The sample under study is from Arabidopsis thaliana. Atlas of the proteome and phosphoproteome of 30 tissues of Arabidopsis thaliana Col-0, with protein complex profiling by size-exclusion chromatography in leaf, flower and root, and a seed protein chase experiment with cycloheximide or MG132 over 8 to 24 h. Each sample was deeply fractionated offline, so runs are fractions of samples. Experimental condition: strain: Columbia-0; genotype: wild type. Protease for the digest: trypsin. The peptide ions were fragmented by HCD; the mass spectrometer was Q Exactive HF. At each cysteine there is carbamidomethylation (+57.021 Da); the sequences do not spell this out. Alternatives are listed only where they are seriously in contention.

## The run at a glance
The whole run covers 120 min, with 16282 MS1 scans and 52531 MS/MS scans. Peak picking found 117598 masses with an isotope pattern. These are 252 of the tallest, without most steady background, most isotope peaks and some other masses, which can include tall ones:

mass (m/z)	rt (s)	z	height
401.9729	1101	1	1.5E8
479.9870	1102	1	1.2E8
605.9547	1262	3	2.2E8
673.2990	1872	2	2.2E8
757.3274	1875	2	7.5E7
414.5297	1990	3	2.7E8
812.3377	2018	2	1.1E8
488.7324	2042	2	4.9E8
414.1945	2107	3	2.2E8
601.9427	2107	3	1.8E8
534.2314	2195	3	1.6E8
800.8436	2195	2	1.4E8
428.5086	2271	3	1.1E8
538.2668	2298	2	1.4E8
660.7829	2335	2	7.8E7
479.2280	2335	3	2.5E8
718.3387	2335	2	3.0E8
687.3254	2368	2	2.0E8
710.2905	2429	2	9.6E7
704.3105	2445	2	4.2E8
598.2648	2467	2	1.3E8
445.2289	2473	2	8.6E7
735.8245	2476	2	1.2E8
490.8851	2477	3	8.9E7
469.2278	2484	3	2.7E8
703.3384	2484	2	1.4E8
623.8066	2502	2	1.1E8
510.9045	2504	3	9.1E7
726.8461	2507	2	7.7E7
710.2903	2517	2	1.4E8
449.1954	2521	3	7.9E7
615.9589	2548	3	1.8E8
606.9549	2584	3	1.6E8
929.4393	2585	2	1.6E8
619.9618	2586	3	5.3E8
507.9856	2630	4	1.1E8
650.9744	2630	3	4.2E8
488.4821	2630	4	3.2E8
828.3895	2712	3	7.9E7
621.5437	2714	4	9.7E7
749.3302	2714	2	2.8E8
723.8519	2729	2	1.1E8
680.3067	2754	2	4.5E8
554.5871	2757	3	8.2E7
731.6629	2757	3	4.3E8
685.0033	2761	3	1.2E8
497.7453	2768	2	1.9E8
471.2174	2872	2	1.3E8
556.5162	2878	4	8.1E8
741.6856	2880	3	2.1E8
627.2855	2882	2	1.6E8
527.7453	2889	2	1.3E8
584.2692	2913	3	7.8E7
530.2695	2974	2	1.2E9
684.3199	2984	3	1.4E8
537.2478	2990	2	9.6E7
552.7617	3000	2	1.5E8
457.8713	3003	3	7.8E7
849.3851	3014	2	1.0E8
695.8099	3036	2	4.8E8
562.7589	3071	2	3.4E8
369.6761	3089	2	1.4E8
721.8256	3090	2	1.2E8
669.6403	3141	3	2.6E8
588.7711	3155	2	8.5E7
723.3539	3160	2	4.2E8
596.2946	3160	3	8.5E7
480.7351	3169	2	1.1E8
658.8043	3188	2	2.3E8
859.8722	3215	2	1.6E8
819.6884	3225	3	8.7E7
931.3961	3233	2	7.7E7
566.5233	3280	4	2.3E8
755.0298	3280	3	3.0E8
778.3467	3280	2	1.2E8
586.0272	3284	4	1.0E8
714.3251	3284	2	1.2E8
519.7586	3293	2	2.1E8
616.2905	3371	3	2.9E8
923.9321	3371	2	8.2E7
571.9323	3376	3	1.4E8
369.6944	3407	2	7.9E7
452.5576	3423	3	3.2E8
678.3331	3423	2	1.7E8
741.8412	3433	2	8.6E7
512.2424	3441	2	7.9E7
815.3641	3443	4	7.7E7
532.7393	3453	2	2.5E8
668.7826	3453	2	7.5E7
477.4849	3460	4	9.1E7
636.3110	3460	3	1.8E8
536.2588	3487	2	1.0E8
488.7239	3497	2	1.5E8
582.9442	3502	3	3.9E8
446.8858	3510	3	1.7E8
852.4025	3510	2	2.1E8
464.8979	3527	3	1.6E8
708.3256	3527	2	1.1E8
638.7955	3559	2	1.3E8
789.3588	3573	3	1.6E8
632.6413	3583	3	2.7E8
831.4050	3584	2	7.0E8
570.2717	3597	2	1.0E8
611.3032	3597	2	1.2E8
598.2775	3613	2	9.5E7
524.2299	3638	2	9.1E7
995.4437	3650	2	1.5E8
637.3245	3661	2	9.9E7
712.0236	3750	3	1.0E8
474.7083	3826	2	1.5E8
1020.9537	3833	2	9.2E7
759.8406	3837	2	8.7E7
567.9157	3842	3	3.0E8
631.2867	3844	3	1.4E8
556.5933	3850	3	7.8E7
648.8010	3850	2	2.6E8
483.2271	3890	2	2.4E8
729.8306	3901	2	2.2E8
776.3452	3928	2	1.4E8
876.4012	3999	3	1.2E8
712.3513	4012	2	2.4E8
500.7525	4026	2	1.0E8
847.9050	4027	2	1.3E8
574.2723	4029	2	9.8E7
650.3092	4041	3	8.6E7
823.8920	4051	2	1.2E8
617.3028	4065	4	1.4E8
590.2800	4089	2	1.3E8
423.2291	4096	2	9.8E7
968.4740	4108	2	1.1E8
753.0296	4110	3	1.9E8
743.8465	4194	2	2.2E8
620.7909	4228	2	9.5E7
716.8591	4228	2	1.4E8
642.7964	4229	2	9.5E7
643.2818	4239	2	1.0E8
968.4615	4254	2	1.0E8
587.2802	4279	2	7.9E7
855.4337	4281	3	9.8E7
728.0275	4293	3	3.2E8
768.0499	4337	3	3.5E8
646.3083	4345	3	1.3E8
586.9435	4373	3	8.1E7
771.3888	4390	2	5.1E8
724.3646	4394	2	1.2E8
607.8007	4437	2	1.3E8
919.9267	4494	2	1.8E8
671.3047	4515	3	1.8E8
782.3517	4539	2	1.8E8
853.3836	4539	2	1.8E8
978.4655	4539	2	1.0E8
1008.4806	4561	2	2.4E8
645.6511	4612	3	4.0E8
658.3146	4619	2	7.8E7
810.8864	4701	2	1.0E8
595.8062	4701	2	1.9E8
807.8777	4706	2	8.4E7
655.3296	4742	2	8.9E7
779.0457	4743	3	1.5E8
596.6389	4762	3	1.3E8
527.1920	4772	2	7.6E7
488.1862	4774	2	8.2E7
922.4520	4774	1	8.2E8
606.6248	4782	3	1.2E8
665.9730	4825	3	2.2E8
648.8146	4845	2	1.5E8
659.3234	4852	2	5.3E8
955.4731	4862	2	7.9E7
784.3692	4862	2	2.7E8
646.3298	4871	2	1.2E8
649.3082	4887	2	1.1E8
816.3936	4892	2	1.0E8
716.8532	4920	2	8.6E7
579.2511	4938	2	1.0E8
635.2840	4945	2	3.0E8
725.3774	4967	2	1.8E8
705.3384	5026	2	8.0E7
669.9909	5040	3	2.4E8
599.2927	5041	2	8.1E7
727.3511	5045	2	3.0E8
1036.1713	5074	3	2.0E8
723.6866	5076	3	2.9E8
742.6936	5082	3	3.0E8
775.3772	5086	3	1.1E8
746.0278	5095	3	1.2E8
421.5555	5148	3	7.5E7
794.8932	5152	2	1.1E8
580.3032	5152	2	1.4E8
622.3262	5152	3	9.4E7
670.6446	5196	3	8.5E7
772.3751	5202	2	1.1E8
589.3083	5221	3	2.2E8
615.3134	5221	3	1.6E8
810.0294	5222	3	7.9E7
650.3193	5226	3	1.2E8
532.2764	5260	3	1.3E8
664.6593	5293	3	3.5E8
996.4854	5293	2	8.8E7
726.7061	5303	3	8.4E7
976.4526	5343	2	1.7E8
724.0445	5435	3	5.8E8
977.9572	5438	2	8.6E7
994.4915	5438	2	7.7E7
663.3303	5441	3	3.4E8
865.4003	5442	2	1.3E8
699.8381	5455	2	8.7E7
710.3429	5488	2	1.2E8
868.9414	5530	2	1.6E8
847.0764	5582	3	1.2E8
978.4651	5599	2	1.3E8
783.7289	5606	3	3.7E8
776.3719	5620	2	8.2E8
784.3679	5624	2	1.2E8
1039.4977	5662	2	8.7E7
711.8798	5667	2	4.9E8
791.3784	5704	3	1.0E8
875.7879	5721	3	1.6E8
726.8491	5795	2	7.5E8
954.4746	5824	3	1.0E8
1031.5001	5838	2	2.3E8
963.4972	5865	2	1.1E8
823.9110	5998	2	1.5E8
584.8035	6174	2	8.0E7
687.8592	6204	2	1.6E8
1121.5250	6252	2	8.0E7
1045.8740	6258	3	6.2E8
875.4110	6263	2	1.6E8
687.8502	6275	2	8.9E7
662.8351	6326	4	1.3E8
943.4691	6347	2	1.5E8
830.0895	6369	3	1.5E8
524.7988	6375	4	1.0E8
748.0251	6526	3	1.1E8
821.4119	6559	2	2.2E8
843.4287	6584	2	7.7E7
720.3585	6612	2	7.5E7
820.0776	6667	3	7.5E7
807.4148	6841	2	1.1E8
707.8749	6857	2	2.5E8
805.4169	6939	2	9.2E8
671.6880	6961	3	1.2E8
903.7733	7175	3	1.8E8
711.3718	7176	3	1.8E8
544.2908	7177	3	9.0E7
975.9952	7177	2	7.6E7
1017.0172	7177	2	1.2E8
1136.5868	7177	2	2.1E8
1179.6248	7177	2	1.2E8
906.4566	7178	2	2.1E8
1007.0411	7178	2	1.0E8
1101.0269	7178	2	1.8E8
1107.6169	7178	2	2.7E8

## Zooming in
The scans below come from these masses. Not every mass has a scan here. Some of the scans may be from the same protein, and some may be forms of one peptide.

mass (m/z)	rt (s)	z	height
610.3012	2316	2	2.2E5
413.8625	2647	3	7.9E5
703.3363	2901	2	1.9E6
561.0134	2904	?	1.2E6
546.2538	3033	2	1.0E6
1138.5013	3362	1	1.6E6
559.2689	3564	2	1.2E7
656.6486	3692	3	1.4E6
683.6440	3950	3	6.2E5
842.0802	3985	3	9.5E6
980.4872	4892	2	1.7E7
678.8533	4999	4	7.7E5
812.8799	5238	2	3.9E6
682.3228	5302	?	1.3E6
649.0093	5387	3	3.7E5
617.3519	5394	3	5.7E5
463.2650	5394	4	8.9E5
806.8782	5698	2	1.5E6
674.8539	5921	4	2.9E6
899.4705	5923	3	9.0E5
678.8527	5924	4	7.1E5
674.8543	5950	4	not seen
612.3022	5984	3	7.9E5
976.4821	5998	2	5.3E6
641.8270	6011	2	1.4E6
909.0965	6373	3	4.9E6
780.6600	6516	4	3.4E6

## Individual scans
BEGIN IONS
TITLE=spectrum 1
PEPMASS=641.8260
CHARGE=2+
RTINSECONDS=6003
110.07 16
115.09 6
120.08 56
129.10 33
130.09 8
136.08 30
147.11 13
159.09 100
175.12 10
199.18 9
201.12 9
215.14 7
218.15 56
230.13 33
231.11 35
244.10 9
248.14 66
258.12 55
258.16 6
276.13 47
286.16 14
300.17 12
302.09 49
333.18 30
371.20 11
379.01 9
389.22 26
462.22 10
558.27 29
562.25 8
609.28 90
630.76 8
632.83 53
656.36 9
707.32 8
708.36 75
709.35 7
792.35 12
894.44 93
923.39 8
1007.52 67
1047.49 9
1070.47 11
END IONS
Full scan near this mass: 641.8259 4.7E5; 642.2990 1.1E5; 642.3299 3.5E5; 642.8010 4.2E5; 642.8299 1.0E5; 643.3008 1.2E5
Sequence: QFIWVFEDAK
ID confidence: 99%
From: Glucose-1-phosphate adenylyltransferase large subunit 2, chloroplastic (APL2, P55230)
Explained peaks:
m/z 147.11: y1
m/z 218.15: y2
m/z 333.18: y3
m/z 462.22: y4
m/z 609.28: y5
m/z 708.36: y6
m/z 894.44: y7
m/z 1007.52: y8
m/z 276.13: b2
m/z 389.22: b3
m/z 129.10: y1-H2O
m/z 130.09: y1-NH3
m/z 201.12: y2-NH3
m/z 258.12: b2-H2O
m/z 371.20: b3-H2O
m/z 558.27: b4-NH3
m/z 656.36: b5-H2O
m/z 1047.49: b8-H2O
m/z 248.14: a2
m/z 632.83: precursor-H2O^2
m/z 286.16: int. WV
m/z 120.08: imm(F)
m/z 159.09: imm(W)

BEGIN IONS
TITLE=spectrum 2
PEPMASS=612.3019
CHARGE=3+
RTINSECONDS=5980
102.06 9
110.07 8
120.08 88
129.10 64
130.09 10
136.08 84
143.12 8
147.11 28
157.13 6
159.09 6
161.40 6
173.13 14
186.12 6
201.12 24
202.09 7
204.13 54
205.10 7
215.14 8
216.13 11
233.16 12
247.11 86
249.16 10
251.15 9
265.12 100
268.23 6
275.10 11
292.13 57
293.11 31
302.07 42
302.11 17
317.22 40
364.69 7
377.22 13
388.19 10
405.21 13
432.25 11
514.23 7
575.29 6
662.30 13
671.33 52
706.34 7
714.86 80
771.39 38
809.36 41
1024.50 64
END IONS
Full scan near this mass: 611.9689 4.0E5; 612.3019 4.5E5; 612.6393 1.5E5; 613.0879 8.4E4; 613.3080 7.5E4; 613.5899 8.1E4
Sequence: EYLSGFISKFDDDLGK with an M+1 precursor
ID confidence: 99%
From: 5-oxoprolinase 1 (OXP1, Q9FIZ7)
Explained peaks:
m/z 147.11: y1
m/z 204.13: y2
m/z 317.22: y3
m/z 432.25: y4
m/z 662.30: y6
m/z 809.36: y7
m/z 1024.50: y9
m/z 671.33: y12^2
m/z 714.86: y13^2
m/z 771.39: y14^2
m/z 293.11: b2
m/z 129.10: y1-H2O
m/z 130.09: y1-NH3
m/z 186.12: y2-H2O
m/z 706.34: y13-NH3^2
m/z 275.10: b2-H2O
m/z 388.19: b3-H2O
m/z 102.06: a1
m/z 265.12: a2
m/z 173.13: int. LS-CO
m/z 201.12: int. LS
m/z 205.10: int. GF
m/z 216.13: int. SK
m/z 292.13: int. SGF
m/z 405.21: int. LSGF
m/z 120.08: imm(F)
m/z 136.08: imm(Y)

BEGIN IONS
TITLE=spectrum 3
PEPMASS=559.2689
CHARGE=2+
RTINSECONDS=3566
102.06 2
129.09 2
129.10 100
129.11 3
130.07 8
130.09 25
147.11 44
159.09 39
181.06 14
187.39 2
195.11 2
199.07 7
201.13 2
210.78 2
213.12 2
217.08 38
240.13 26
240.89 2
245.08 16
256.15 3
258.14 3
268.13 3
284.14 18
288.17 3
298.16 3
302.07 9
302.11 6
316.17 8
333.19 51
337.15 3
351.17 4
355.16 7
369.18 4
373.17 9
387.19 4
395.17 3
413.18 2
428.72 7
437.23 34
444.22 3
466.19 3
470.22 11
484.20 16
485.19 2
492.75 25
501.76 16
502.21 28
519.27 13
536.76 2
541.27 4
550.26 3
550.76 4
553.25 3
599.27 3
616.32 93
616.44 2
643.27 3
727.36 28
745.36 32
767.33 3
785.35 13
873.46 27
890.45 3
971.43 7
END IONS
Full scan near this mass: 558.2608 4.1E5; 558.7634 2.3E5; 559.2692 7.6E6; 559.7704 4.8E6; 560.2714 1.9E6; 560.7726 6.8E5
Sequence: DEKEPWWK
ID confidence: 99%
From: Elongation factor G-1, mitochondrial (MEFG1, Q9C641) (or a close relative)
Explained peaks:
m/z 147.11: y1
m/z 333.19: y2
m/z 519.27: y3
m/z 616.32: y4
m/z 745.36: y5
m/z 873.46: y6
m/z 437.23: y6^2
m/z 501.76: y7^2
m/z 245.08: b2
m/z 373.17: b3
m/z 502.21: b4
m/z 599.27: b5
m/z 785.35: b6
m/z 971.43: b7
m/z 129.10: y1-H2O
m/z 130.09: y1-NH3
m/z 316.17: y2-NH3
m/z 727.36: y5-H2O
m/z 428.72: y6-NH3^2
m/z 492.75: y7-H2O^2
m/z 355.16: b3-H2O
m/z 484.20: b4-H2O
m/z 767.33: b6-H2O
m/z 217.08: a2
m/z 550.76: precursor-NH3^2
m/z 240.13: int. EK-H2O
m/z 256.15: int. PW-CO
m/z 258.14: int. EK
m/z 284.14: int. PW
m/z 369.18: int. EKE-H2O
m/z 387.19: int. EKE
m/z 395.17: int. EPW-H2O
m/z 413.18: int. EPW
m/z 470.22: int. PWW
m/z 541.27: int. KEPW
m/z 102.06: imm(E)
m/z 159.09: imm(W)

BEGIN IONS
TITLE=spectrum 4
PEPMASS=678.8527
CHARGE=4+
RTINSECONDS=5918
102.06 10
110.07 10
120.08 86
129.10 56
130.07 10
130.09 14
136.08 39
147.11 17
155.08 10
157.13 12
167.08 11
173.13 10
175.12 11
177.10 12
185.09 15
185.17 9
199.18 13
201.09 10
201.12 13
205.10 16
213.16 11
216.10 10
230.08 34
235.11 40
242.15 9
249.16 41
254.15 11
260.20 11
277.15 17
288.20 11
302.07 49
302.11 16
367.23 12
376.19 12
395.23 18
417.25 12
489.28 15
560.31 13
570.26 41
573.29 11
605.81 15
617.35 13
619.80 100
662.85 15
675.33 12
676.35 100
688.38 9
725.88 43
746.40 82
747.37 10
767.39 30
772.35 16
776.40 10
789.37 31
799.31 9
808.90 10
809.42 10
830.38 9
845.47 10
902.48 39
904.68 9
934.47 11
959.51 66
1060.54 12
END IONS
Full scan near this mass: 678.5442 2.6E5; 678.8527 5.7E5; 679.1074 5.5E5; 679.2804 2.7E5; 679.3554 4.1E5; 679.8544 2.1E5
Sequence: YLVQHHM[+15.9949]VDVIVTTTGGVEEDLIK
ID confidence: 99%
From: Deoxyhypusine synthase (DHS, Q9FI94)
Explained peaks:
m/z 147.11: y1
m/z 260.20: y2
m/z 617.35: y5
m/z 746.40: y6
m/z 902.48: y8
m/z 959.51: y9
m/z 1060.54: y10
m/z 277.15: b2
m/z 570.26: b9^2
m/z 619.80: b10^2
m/z 676.35: b11^2
m/z 725.88: b12^2
m/z 776.40: b13^2
m/z 934.47: b17^2
m/z 129.10: y1-H2O
m/z 130.09: y1-NH3
m/z 767.39: b13-H2O^2
m/z 249.16: a2
m/z 173.13: int. VT-CO
m/z 185.17: int. LV-CO
m/z 201.12: int. VT
m/z 213.16: int. LV
m/z 216.10: int. TGG
m/z 102.06: imm(E)
m/z 110.07: imm(H)
m/z 136.08: imm(Y)

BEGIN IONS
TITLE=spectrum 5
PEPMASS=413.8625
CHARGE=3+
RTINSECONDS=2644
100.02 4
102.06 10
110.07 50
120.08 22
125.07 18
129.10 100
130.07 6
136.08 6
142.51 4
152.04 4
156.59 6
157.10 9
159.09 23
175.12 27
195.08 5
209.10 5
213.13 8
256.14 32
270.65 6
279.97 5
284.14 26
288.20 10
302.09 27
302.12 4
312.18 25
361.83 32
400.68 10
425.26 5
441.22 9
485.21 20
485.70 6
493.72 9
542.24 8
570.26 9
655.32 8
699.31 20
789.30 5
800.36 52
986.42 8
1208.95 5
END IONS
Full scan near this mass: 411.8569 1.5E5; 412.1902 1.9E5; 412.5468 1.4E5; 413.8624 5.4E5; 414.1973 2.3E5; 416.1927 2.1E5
Sequence: GVPWTEEEHR
ID confidence: 99%
From: Duplicated homeodomain-like superfamily protein (F11B9.1, Q9C773)
Explained peaks:
m/z 175.12: y1
m/z 312.18: y2
m/z 156.59: y2^2
m/z 441.22: y3
m/z 570.26: y4
m/z 699.31: y5
m/z 800.36: y6
m/z 400.68: y6^2
m/z 986.42: y7
m/z 493.72: y7^2
m/z 542.24: y8^2
m/z 361.83: y8^3
m/z 157.10: b2
m/z 485.21: y7-NH3^2
m/z 129.10: a2
m/z 256.14: int. PW-CO
m/z 284.14: int. PW
m/z 102.06: imm(E)
m/z 110.07: imm(H)
m/z 159.09: imm(W)

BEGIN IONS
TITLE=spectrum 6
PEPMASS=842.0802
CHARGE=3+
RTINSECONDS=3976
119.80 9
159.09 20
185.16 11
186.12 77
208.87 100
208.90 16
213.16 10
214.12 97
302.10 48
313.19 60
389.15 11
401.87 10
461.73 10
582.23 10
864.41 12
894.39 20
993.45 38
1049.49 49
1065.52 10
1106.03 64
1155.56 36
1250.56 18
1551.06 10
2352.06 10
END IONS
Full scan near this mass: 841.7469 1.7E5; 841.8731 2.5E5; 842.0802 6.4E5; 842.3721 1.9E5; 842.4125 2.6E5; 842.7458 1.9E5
Sequence: NVVIANADGVEEGDRPEEGFHIR with an M+1 precursor
ID confidence: 60%
From: Glucose-1-phosphate adenylyltransferase large subunit 2, chloroplastic (APL2, P55230), if the peptide is right
Explained peaks:
m/z 1049.49: y19^2
m/z 1106.03: y20^2
m/z 1155.56: y21^2
m/z 214.12: b2
m/z 313.19: b3
m/z 1065.52: b11-NH3
m/z 186.12: a2
m/z 185.16: int. VI-CO
m/z 213.16: int. VI

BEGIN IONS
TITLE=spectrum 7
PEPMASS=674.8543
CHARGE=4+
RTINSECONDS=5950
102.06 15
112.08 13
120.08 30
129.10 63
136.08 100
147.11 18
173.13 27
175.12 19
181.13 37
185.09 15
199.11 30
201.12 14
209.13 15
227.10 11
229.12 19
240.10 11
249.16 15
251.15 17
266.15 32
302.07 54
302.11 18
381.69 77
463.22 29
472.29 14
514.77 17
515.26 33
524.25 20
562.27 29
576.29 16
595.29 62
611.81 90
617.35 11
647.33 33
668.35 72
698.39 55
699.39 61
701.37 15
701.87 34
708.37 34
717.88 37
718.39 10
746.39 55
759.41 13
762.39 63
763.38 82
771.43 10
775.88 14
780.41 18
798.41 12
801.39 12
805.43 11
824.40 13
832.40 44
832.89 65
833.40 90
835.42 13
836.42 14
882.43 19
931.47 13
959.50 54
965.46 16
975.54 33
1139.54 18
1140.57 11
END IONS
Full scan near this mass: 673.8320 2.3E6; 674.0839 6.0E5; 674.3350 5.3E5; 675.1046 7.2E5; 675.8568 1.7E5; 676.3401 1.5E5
Relative to scan 4, the neutral mass is about 15.99 Da lighter. Shared peaks include scan 4's y1, y5, y6 and y9. Shifted by that mass, divided by the ion's charge: that scan's b9^2 to 562.27, b10^2 to 611.81, b11^2 to 668.35, b12^2 to 717.88.
Sequence: YLVQHHMVDVIVTTTGGVEEDLIK
ID confidence: 90%
From: Deoxyhypusine synthase (DHS, Q9FI94)
Explained peaks:
m/z 147.11: y1
m/z 617.35: y5
m/z 746.39: y6
m/z 959.50: y9
m/z 562.27: b9^2
m/z 611.81: b10^2
m/z 668.35: b11^2
m/z 717.88: b12^2
m/z 129.10: y1-H2O
m/z 759.41: b13-H2O^2
m/z 249.16: a2
m/z 102.06: imm(E)
m/z 136.08: imm(Y)

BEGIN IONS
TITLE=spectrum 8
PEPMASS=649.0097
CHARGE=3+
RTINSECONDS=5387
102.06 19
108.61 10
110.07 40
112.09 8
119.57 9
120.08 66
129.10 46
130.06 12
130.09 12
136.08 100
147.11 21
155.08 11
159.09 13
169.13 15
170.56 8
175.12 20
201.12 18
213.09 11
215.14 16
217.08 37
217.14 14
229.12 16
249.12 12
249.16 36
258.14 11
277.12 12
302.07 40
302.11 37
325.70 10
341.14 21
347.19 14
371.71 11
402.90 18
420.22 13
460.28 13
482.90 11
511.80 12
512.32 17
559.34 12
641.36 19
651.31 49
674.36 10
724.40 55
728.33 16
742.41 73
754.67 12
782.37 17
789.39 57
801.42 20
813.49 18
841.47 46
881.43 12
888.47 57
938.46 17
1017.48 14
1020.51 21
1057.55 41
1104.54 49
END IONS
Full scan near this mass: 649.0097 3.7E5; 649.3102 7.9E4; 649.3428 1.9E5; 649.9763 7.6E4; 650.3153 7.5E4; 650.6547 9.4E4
Sequence: RELIETVSEVDDVLAEK
ID confidence: 99%
From: Elongation factor G-1, mitochondrial (MEFG1, Q9C641) (or a close relative)
Explained peaks:
m/z 147.11: y1
m/z 347.19: y3
m/z 460.28: y4
m/z 559.34: y5
m/z 674.36: y6
m/z 789.39: y7
m/z 888.47: y8
m/z 1104.54: y10
m/z 512.32: b4
m/z 641.36: b5
m/z 742.41: b6
m/z 371.71: b6^2
m/z 841.47: b7
m/z 1057.55: b9
m/z 129.10: y1-H2O
m/z 130.09: y1-NH3
m/z 258.14: y2-H2O
m/z 724.40: b6-H2O
m/z 813.49: a7
m/z 102.06: imm(E)
m/z 112.09: imm(R-NH3)

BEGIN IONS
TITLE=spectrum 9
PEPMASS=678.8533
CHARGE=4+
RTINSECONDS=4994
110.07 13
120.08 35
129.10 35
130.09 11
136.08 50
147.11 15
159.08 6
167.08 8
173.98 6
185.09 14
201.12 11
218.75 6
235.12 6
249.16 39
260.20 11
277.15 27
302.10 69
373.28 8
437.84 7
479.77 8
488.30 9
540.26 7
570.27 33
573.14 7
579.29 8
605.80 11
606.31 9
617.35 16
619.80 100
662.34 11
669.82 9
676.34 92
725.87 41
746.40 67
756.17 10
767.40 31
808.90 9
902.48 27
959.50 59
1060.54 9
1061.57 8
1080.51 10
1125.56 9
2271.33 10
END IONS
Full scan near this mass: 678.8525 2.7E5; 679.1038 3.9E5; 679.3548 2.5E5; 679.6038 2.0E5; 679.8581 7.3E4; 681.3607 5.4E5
Same precursor as scan 4, but 15 min earlier. The peaks in common include that scan's b12^2, y1, y2, y5, y6, y8, y9 and y10.
Sequence: YLVQHHM[+15.9949]VDVIVTTTGGVEEDLIK
ID confidence: 99%
From: Deoxyhypusine synthase (DHS, Q9FI94)
Explained peaks:
m/z 147.11: y1
m/z 260.20: y2
m/z 373.28: y3
m/z 488.30: y4
m/z 617.35: y5
m/z 746.40: y6
m/z 902.48: y8
m/z 959.50: y9
m/z 1060.54: y10
m/z 277.15: b2
m/z 570.27: b9^2
m/z 619.80: b10^2
m/z 676.34: b11^2
m/z 725.87: b12^2
m/z 129.10: y1-H2O
m/z 130.09: y1-NH3
m/z 767.40: b13-H2O^2
m/z 249.16: a2
m/z 159.08: int. TG
m/z 201.12: int. VT
m/z 110.07: imm(H)
m/z 136.08: imm(Y)

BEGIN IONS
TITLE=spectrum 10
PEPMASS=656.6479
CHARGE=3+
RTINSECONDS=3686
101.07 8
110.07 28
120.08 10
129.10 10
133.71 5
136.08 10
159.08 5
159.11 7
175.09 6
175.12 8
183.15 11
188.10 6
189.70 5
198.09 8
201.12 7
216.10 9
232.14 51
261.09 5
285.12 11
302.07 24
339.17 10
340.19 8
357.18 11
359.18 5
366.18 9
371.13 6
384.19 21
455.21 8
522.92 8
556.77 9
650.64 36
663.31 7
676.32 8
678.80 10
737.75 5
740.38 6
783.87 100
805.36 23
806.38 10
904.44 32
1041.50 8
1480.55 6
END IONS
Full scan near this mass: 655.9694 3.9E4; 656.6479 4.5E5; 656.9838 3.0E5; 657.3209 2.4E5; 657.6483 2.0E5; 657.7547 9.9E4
Sequence: QSSVPIEDAHVEESLDGR
ID confidence: 99%
From: DIS3-like exonuclease 2 (AT9943_LOCUS5762, A0A7G2E6X0)
Explained peaks:
m/z 175.12: y1
m/z 232.14: y2
m/z 676.32: y6
m/z 805.36: y7
m/z 904.44: y8
m/z 1041.50: y9
m/z 556.77: y10^2
m/z 678.80: y12^2
m/z 783.87: y14^2
m/z 216.10: b2
m/z 198.09: b2-H2O
m/z 285.12: b3-H2O
m/z 384.19: b4-H2O
m/z 101.07: a1
m/z 188.10: a2
m/z 650.64: precursor-H2O^3
m/z 201.12: int. SL
m/z 340.19: int. PIE
m/z 366.18: int. HVE
m/z 455.21: int. PIED
m/z 663.31: int. PIEDAH
m/z 110.07: imm(H)

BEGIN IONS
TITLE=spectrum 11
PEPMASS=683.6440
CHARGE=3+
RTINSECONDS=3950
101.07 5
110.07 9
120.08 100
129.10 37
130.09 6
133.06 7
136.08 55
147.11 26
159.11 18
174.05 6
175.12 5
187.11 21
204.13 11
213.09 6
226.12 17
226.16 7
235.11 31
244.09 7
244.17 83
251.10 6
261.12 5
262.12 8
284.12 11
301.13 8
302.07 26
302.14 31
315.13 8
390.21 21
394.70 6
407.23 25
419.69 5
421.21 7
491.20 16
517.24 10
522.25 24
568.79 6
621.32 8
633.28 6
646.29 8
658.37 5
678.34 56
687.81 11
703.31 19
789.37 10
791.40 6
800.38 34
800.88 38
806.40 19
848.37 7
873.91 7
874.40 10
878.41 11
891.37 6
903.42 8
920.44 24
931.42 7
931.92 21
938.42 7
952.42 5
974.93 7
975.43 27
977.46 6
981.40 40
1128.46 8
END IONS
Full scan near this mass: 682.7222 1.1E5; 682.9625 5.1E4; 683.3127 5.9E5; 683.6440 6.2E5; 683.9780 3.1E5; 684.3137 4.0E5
Sequence: CDKIEGYDFNQGVDYPK with an M+1 precursor
ID confidence: 99%
From: Deoxyhypusine synthase (DHS, Q9FI94)
Explained peaks:
m/z 147.11: y1
m/z 244.17: y2
m/z 407.23: y3
m/z 522.25: y4
m/z 621.32: y5
m/z 678.34: y6
m/z 806.40: y7
m/z 920.44: y8
m/z 517.24: b4
m/z 646.29: b5
m/z 703.31: b6
m/z 981.40: b8
m/z 491.20: b8^2
m/z 1128.46: b9
m/z 129.10: y1-H2O
m/z 130.09: y1-NH3
m/z 226.16: y2-H2O
m/z 789.37: y7-NH3
m/z 394.70: y7-H2O^2
m/z 903.42: y8-NH3
m/z 878.41: y15-NH3^2
m/z 315.13: b5-NH3^2
m/z 848.37: b7-H2O
m/z 261.12: int. YP
m/z 262.12: int. FN
m/z 101.07: imm(Q)
m/z 120.08: imm(F)
m/z 136.08: imm(Y)

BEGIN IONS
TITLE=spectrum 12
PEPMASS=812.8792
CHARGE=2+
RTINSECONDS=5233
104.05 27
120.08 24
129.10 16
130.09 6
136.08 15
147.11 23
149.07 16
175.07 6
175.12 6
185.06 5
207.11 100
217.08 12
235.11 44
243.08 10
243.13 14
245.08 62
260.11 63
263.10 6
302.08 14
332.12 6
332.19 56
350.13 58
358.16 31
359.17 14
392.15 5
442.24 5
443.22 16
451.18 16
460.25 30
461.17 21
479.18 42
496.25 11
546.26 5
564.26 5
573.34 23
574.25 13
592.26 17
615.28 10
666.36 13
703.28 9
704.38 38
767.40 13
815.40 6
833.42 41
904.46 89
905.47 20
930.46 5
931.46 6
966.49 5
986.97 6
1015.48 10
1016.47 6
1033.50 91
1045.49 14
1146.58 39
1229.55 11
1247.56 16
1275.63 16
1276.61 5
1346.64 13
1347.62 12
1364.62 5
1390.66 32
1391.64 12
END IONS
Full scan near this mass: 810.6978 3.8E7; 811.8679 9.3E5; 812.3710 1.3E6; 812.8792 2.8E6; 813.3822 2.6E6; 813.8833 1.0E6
Sequence: SFDELEAEMLQGQK
ID confidence: 99%
From: Glycerol-3-phosphate dehydrogenase [NAD(+)] 1, chloroplastic (DHAPRD, Q9SCX9)
Explained peaks:
m/z 147.11: y1
m/z 332.19: y3
m/z 460.25: y4
m/z 573.34: y5
m/z 704.38: y6
m/z 833.42: y7
m/z 904.46: y8
m/z 1033.50: y9
m/z 1146.58: y10
m/z 1275.63: y11
m/z 1390.66: y12
m/z 235.11: b2
m/z 350.13: b3
m/z 479.18: b4
m/z 592.26: b5
m/z 129.10: y1-H2O
m/z 130.09: y1-NH3
m/z 442.24: y4-H2O
m/z 443.22: y4-NH3
m/z 815.40: y7-H2O
m/z 1015.48: y9-H2O
m/z 1016.47: y9-NH3
m/z 332.12: b3-H2O
m/z 461.17: b4-H2O
m/z 574.25: b5-H2O
m/z 207.11: a2
m/z 451.18: a4
m/z 564.26: a5
m/z 217.08: int. DE-CO
m/z 243.13: int. EL
m/z 245.08: int. DE
m/z 263.10: int. FD
m/z 358.16: int. DEL
m/z 392.15: int. FDE
m/z 104.05: imm(M)
m/z 120.08: imm(F)

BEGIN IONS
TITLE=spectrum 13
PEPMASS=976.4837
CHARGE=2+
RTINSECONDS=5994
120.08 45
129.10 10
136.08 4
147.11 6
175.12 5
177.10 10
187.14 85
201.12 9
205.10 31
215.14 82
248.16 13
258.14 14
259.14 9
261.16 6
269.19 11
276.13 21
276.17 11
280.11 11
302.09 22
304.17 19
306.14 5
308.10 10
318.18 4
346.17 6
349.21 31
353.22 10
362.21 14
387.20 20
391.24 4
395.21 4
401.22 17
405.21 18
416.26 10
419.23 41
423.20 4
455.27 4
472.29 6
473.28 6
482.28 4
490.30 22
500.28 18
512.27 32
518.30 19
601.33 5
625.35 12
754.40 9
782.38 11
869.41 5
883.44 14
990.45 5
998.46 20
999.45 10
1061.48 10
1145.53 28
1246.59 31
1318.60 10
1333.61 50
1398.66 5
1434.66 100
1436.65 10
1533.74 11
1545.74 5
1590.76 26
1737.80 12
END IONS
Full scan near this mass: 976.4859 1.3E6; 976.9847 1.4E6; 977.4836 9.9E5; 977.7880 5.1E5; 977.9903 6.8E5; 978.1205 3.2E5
Sequence: TLFGVTSTFDEELYTTK
ID confidence: 99%
From: Polyadenylate-binding protein-interacting protein 3 (CID3, Q8L793)
Explained peaks:
m/z 147.11: y1
m/z 248.16: y2
m/z 349.21: y3
m/z 512.27: y4
m/z 625.35: y5
m/z 754.40: y6
m/z 883.44: y7
m/z 998.46: y8
m/z 1145.53: y9
m/z 1246.59: y10
m/z 1333.61: y11
m/z 1434.66: y12
m/z 1533.74: y13
m/z 1590.76: y14
m/z 1737.80: y15
m/z 869.41: y15^2
m/z 215.14: b2
m/z 362.21: b3
m/z 419.23: b4
m/z 518.30: b5
m/z 129.10: y1-H2O
m/z 401.22: b4-H2O
m/z 500.28: b5-H2O
m/z 601.33: b6-H2O
m/z 187.14: a2
m/z 391.24: a4
m/z 490.30: a5
m/z 177.10: int. FG-CO
m/z 201.12: int. VT
m/z 205.10: int. FG
m/z 258.14: int. GVT
m/z 261.16: int. LF
m/z 304.17: int. FGV
m/z 318.18: int. LFG
m/z 405.21: int. FGVT
m/z 120.08: imm(F)
m/z 136.08: imm(Y)

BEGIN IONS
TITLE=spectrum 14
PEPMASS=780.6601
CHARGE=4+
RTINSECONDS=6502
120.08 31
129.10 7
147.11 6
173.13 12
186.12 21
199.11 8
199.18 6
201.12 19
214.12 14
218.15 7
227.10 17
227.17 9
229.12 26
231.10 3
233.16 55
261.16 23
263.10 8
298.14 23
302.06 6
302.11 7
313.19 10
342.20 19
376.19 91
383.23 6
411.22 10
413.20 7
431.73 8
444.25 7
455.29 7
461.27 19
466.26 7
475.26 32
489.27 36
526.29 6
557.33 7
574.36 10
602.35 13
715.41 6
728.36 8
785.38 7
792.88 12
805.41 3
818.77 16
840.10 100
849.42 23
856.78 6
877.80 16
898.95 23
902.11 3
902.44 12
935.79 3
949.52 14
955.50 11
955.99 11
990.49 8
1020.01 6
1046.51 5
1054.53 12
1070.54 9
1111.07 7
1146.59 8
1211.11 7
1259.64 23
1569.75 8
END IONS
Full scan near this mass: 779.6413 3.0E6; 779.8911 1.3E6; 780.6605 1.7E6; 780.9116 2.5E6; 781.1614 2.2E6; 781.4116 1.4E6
Sequence: LFDLLPEAIQEQLM[+15.9949]LERDPHGNVQVAK
ID confidence: 99%
From: Pyrophosphate--fructose 6-phosphate 1-phosphotransferase subunit beta 1 (PFP-BETA1, Q8W4M5)
Explained peaks:
m/z 147.11: y1
m/z 218.15: y2
m/z 715.41: y7
m/z 949.52: y9
m/z 475.26: y9^2
m/z 805.41: y14^2
m/z 990.49: y17^2
m/z 1054.53: y18^2
m/z 1111.07: y19^2
m/z 1146.59: y20^2
m/z 1211.11: y21^2
m/z 1259.64: y22^2
m/z 840.10: y22^3
m/z 877.80: y23^3
m/z 261.16: b2
m/z 376.19: b3
m/z 489.27: b4
m/z 602.35: b5
m/z 129.10: y1-H2O
m/z 201.12: y2-NH3
m/z 233.16: a2
m/z 461.27: a4
m/z 574.36: a5
m/z 186.12: int. NV-CO
m/z 199.11: int. PE-CO
m/z 199.18: int. LL-CO
m/z 214.12: int. NV
m/z 227.10: int. PE
m/z 227.17: int. LL
m/z 229.12: int. DL
m/z 263.10: int. FD
m/z 298.14: int. PEA
m/z 313.19: int. AIQ
m/z 342.20: int. DLL
m/z 411.22: int. LPEA
m/z 120.08: imm(F)

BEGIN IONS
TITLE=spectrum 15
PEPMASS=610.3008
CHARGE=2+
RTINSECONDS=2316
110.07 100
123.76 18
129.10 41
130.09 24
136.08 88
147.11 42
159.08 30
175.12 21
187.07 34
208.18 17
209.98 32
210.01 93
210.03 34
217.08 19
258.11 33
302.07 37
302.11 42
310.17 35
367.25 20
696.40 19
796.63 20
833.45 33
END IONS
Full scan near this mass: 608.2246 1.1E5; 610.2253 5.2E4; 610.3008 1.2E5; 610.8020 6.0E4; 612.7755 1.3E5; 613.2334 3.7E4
Sequence: DAAEHTLTAYK
ID confidence: 99%
From: 14-3-3-like protein GF14 chi (GRF1, P42643) (or a close relative)
Explained peaks:
m/z 147.11: y1
m/z 310.17: y2
m/z 696.40: y6
m/z 833.45: y7
m/z 187.07: b2
m/z 258.11: b3
m/z 129.10: y1-H2O
m/z 130.09: y1-NH3
m/z 159.08: a2
m/z 110.07: imm(H)
m/z 136.08: imm(Y)

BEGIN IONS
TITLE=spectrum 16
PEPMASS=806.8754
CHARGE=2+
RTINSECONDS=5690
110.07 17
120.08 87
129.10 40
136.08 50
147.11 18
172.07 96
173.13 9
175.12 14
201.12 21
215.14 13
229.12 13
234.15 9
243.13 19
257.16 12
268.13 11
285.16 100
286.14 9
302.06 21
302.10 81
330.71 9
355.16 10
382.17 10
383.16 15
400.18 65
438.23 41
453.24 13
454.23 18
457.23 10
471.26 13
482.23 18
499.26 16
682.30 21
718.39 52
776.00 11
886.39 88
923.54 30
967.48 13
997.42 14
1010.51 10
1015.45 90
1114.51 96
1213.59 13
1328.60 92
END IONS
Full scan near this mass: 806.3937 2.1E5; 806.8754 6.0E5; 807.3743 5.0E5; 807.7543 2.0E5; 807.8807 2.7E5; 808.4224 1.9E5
Sequence: NGIDVVEGFEDGFSK
ID confidence: 99%
From: DIS3-like exonuclease 2 (AT9943_LOCUS5762, A0A7G2E6X0)
Explained peaks:
m/z 147.11: y1
m/z 234.15: y2
m/z 438.23: y4
m/z 682.30: y6
m/z 886.39: y8
m/z 1015.45: y9
m/z 1114.51: y10
m/z 1213.59: y11
m/z 1328.60: y12
m/z 172.07: b2
m/z 285.16: b3
m/z 400.18: b4
m/z 499.26: b5
m/z 129.10: y1-H2O
m/z 997.42: y9-H2O
m/z 268.13: b3-NH3
m/z 382.17: b4-H2O
m/z 383.16: b4-NH3
m/z 482.23: b5-NH3
m/z 257.16: a3
m/z 471.26: a5
m/z 201.12: int. ID-CO
m/z 229.12: int. ID
m/z 302.10: int. EDG
m/z 120.08: imm(F)

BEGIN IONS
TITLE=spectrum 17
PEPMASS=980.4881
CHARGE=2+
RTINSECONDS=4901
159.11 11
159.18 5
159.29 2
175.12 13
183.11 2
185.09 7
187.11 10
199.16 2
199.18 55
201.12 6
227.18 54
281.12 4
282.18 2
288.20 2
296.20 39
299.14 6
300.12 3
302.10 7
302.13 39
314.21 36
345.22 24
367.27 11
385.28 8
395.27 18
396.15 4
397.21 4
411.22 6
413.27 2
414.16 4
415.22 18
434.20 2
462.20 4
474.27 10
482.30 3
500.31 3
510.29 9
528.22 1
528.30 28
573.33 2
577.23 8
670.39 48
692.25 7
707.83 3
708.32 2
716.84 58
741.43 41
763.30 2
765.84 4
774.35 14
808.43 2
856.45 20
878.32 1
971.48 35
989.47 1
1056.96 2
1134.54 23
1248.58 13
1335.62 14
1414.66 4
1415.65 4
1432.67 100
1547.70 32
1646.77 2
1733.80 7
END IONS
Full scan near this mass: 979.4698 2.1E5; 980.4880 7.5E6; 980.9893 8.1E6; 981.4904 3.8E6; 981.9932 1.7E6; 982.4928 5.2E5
Sequence: LLSVDPSNYDDAPVEGIR
ID confidence: 99%
From: 5-oxoprolinase 1 (OXP1, Q9FIZ7)
Explained peaks:
m/z 175.12: y1
m/z 288.20: y2
m/z 345.22: y3
m/z 474.27: y4
m/z 573.33: y5
m/z 670.39: y6
m/z 741.43: y7
m/z 856.45: y8
m/z 971.48: y9
m/z 1134.54: y10
m/z 1248.58: y11
m/z 1335.62: y12
m/z 1432.67: y13
m/z 716.84: y13^2
m/z 1547.70: y14
m/z 774.35: y14^2
m/z 1646.77: y15
m/z 1733.80: y16
m/z 227.18: b2
m/z 314.21: b3
m/z 413.27: b4
m/z 528.30: b5
m/z 1414.66: y13-H2O
m/z 1415.65: y13-NH3
m/z 707.83: y13-H2O^2
m/z 708.32: y13-NH3^2
m/z 765.84: y14-NH3^2
m/z 296.20: b3-H2O
m/z 395.27: b4-H2O
m/z 510.29: b5-H2O
m/z 199.18: a2
m/z 385.28: a4
m/z 500.31: a5
m/z 159.11: int. SV-CO
m/z 183.11: int. LS-H2O
m/z 185.09: int. PS
m/z 187.11: int. SV
m/z 201.12: int. LS
m/z 281.12: int. PSN-H2O
m/z 299.14: int. PSN
m/z 300.12: int. DPS
m/z 302.10: int. DDA
m/z 302.13: int. SVD
m/z 397.21: int. APVE
m/z 414.16: int. DPSN
m/z 415.22: int. LSVD
m/z 462.20: int. PSNY
m/z 577.23: int. PSNYD
m/z 692.25: int. PSNYDD

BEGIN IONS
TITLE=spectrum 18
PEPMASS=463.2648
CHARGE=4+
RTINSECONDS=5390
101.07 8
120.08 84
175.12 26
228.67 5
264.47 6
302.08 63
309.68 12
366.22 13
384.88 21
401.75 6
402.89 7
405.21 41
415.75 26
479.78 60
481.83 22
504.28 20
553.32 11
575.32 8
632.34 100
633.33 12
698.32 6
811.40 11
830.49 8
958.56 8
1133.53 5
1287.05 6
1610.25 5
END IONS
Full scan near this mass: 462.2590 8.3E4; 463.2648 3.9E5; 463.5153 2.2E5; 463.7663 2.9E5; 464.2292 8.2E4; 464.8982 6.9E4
Sequence: LRHPNIVQFLGAVTER
ID confidence: 99%
From: Serine/threonine-protein kinase VIK (VIK, Q9XI87)
Explained peaks:
m/z 175.12: y1
m/z 405.21: y3
m/z 504.28: y4
m/z 575.32: y5
m/z 632.34: y6
m/z 309.68: b5^2
m/z 366.22: b6^2
m/z 830.49: b7
m/z 415.75: b7^2
m/z 958.56: b8
m/z 479.78: b8^2
m/z 553.32: b9^2
m/z 101.07: imm(Q)
m/z 120.08: imm(F)

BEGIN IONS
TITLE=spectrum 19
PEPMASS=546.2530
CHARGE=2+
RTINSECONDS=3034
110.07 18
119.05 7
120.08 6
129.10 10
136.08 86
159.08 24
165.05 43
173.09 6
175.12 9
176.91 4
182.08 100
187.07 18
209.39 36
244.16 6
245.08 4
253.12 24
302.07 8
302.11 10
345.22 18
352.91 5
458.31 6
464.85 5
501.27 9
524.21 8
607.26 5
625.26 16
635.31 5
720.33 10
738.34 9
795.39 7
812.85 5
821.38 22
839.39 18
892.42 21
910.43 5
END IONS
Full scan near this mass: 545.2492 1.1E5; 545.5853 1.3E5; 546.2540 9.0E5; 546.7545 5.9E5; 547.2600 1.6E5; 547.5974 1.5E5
Sequence: DAAEHTLTAY
ID confidence: 99%
From: 14-3-3-like protein GF14 chi (GRF1, P42643) (or a close relative)
Explained peaks:
m/z 182.08: y1
m/z 253.12: y2
m/z 187.07: b2
m/z 524.21: b5
m/z 625.26: b6
m/z 738.34: b7
m/z 839.39: b8
m/z 910.43: b9
m/z 720.33: b7-H2O
m/z 821.38: b8-H2O
m/z 892.42: b9-H2O
m/z 159.08: a2
m/z 173.09: int. TA
m/z 110.07: imm(H)
m/z 136.08: imm(Y)

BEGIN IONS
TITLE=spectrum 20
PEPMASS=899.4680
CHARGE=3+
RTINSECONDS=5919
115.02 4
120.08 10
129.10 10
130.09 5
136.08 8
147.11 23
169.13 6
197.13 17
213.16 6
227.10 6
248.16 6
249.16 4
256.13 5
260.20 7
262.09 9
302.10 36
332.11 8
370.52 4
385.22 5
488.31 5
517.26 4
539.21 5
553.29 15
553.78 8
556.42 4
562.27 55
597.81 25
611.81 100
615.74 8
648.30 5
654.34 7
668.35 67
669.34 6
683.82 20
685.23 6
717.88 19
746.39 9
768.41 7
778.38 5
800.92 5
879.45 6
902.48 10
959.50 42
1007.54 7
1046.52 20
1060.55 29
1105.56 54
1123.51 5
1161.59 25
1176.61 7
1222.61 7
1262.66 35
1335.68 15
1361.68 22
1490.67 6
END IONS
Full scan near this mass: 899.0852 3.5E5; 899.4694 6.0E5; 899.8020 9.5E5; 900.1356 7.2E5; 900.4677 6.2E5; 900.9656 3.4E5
Same neutral mass as scan 7, at another charge. Shared peaks include scan 7's b9^2, b10^2, b11^2, b12^2, y1, y6 and y9.
Sequence: YLVQHHMVDVIVTTTGGVEEDLIK
ID confidence: 99%
From: Deoxyhypusine synthase (DHS, Q9FI94)
Explained peaks:
m/z 147.11: y1
m/z 260.20: y2
m/z 488.31: y4
m/z 746.39: y6
m/z 902.48: y8
m/z 959.50: y9
m/z 1060.55: y10
m/z 1161.59: y11
m/z 1262.66: y12
m/z 562.27: b9^2
m/z 1222.61: b10
m/z 611.81: b10^2
m/z 1335.68: b11
m/z 668.35: b11^2
m/z 717.88: b12^2
m/z 768.41: b13^2
m/z 129.10: y1-H2O
m/z 130.09: y1-NH3
m/z 249.16: a2
m/z 213.16: int. LV
m/z 136.08: imm(Y)

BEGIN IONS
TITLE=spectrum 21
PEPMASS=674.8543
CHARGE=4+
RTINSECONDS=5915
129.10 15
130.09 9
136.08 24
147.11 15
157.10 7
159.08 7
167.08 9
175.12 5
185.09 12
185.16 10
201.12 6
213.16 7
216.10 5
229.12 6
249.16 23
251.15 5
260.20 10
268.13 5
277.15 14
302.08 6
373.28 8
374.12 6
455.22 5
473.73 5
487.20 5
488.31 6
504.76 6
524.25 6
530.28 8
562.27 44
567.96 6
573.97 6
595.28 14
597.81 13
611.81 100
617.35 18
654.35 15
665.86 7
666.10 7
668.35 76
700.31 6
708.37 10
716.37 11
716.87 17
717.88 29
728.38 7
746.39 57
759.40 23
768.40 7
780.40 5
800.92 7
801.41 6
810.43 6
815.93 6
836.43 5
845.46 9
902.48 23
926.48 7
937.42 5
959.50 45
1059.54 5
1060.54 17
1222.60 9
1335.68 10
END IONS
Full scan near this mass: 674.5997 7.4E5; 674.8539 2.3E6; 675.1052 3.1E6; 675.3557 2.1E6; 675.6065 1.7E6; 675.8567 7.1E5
Same precursor as scan 7. The peaks in common include that scan's b9^2, b10^2, b11^2, b12^2, y1, y5, y6 and y9.
Sequence: YLVQHHMVDVIVTTTGGVEEDLIK
ID confidence: 99%
From: Deoxyhypusine synthase (DHS, Q9FI94)
Explained peaks:
m/z 147.11: y1
m/z 260.20: y2
m/z 373.28: y3
m/z 488.31: y4
m/z 617.35: y5
m/z 746.39: y6
m/z 845.46: y7
m/z 902.48: y8
m/z 959.50: y9
m/z 1060.54: y10
m/z 277.15: b2
m/z 455.22: b7^2
m/z 504.76: b8^2
m/z 562.27: b9^2
m/z 1222.60: b10
m/z 611.81: b10^2
m/z 1335.68: b11
m/z 668.35: b11^2
m/z 717.88: b12^2
m/z 768.40: b13^2
m/z 926.48: b17^2
m/z 129.10: y1-H2O
m/z 130.09: y1-NH3
m/z 728.38: y6-H2O
m/z 759.40: b13-H2O^2
m/z 249.16: a2
m/z 157.10: int. GV
m/z 159.08: int. TG
m/z 185.16: int. LV-CO
m/z 201.12: int. VT
m/z 213.16: int. LV
m/z 216.10: int. TGG
m/z 229.12: int. VE
m/z 374.12: int. EED
m/z 487.20: int. EEDL
m/z 136.08: imm(Y)

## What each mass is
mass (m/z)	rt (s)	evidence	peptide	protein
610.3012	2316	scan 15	DAAEHTLTAYK	GRF1 (or a close relative)
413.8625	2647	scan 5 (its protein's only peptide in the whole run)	GVPWTEEEHR	F11B9.1 (rests on one peptide)
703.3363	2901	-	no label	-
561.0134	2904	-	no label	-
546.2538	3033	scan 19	DAAEHTLTAY	GRF1 (or a close relative)
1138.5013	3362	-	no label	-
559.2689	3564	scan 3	DEKEPWWK	MEFG1 (or a close relative)
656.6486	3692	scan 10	QSSVPIEDAHVEESLDGR	DIS3-like exonuclease 2 (A0A7G2E6X0)
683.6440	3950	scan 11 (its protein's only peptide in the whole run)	CDKIEGYDFNQGVDYPK with an M+1 precursor	DHS (rests on one peptide)
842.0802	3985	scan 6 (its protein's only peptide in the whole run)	NVVIANADGVEEGDRPEEGFHIR with an M+1 precursor (uncertain)	APL2, if the peptide is right (rests on one peptide)
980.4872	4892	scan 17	LLSVDPSNYDDAPVEGIR	OXP1
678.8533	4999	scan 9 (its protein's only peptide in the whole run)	YLVQHHM[+15.9949]VDVIVTTTGGVEEDLIK	DHS (rests on one peptide)
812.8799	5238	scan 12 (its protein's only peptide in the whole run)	SFDELEAEMLQGQK	DHAPRD (rests on one peptide)
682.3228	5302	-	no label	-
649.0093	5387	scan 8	RELIETVSEVDDVLAEK	MEFG1 (or a close relative)
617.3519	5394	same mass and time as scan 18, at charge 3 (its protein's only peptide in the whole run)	LRHPNIVQFLGAVTER	VIK (rests on one peptide)
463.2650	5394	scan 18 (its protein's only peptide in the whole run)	LRHPNIVQFLGAVTER	VIK (rests on one peptide)
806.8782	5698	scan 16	NGIDVVEGFEDGFSK	DIS3-like exonuclease 2 (A0A7G2E6X0)
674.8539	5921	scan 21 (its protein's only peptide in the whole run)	YLVQHHMVDVIVTTTGGVEEDLIK	DHS (rests on one peptide)
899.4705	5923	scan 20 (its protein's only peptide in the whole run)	YLVQHHMVDVIVTTTGGVEEDLIK	DHS (rests on one peptide)
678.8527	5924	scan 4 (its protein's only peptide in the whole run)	YLVQHHM[+15.9949]VDVIVTTTGGVEEDLIK	DHS (rests on one peptide)
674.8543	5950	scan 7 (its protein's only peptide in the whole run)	YLVQHHMVDVIVTTTGGVEEDLIK	DHS (rests on one peptide)
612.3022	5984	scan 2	EYLSGFISKFDDDLGK with an M+1 precursor	OXP1
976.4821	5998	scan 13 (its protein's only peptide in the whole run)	TLFGVTSTFDEELYTTK	CID3 (rests on one peptide)
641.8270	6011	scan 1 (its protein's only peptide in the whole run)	QFIWVFEDAK	APL2 (rests on one peptide)
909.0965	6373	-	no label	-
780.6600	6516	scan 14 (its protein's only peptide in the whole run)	LFDLLPEAIQEQLM[+15.9949]LERDPHGNVQVAK	PFP-BETA1 (rests on one peptide)

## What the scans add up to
- Scans 2 and 17: 2 peptides of 5-oxoprolinase 1 (OXP1, Q9FIZ7). These scans cover residues 37-54 and 251-266 of its 1266 residues.
- Scans 3 and 8: 2 peptides of Elongation factor G-1, mitochondrial (MEFG1, Q9C641). These scans cover residues 52-59 and 270-286 of its 754 residues. Each could also come from a close relative.
- Scans 4, 7, 9, 11, 20 and 21: 2 peptides of Deoxyhypusine synthase (DHS, Q9FI94). These scans cover residues 25-41 and 117-140 of its 368 residues.
- Scans 10 and 16: 2 peptides of DIS3-like exonuclease 2 (AT9943_LOCUS5762, A0A7G2E6X0). These scans cover residues 33-50 and 251-265 of its 1493 residues.
- Scans 15 and 19: 2 peptides of 14-3-3-like protein GF14 chi (GRF1, P42643). These scans cover residues 151-161 of its 267 residues. Each could also come from a close relative.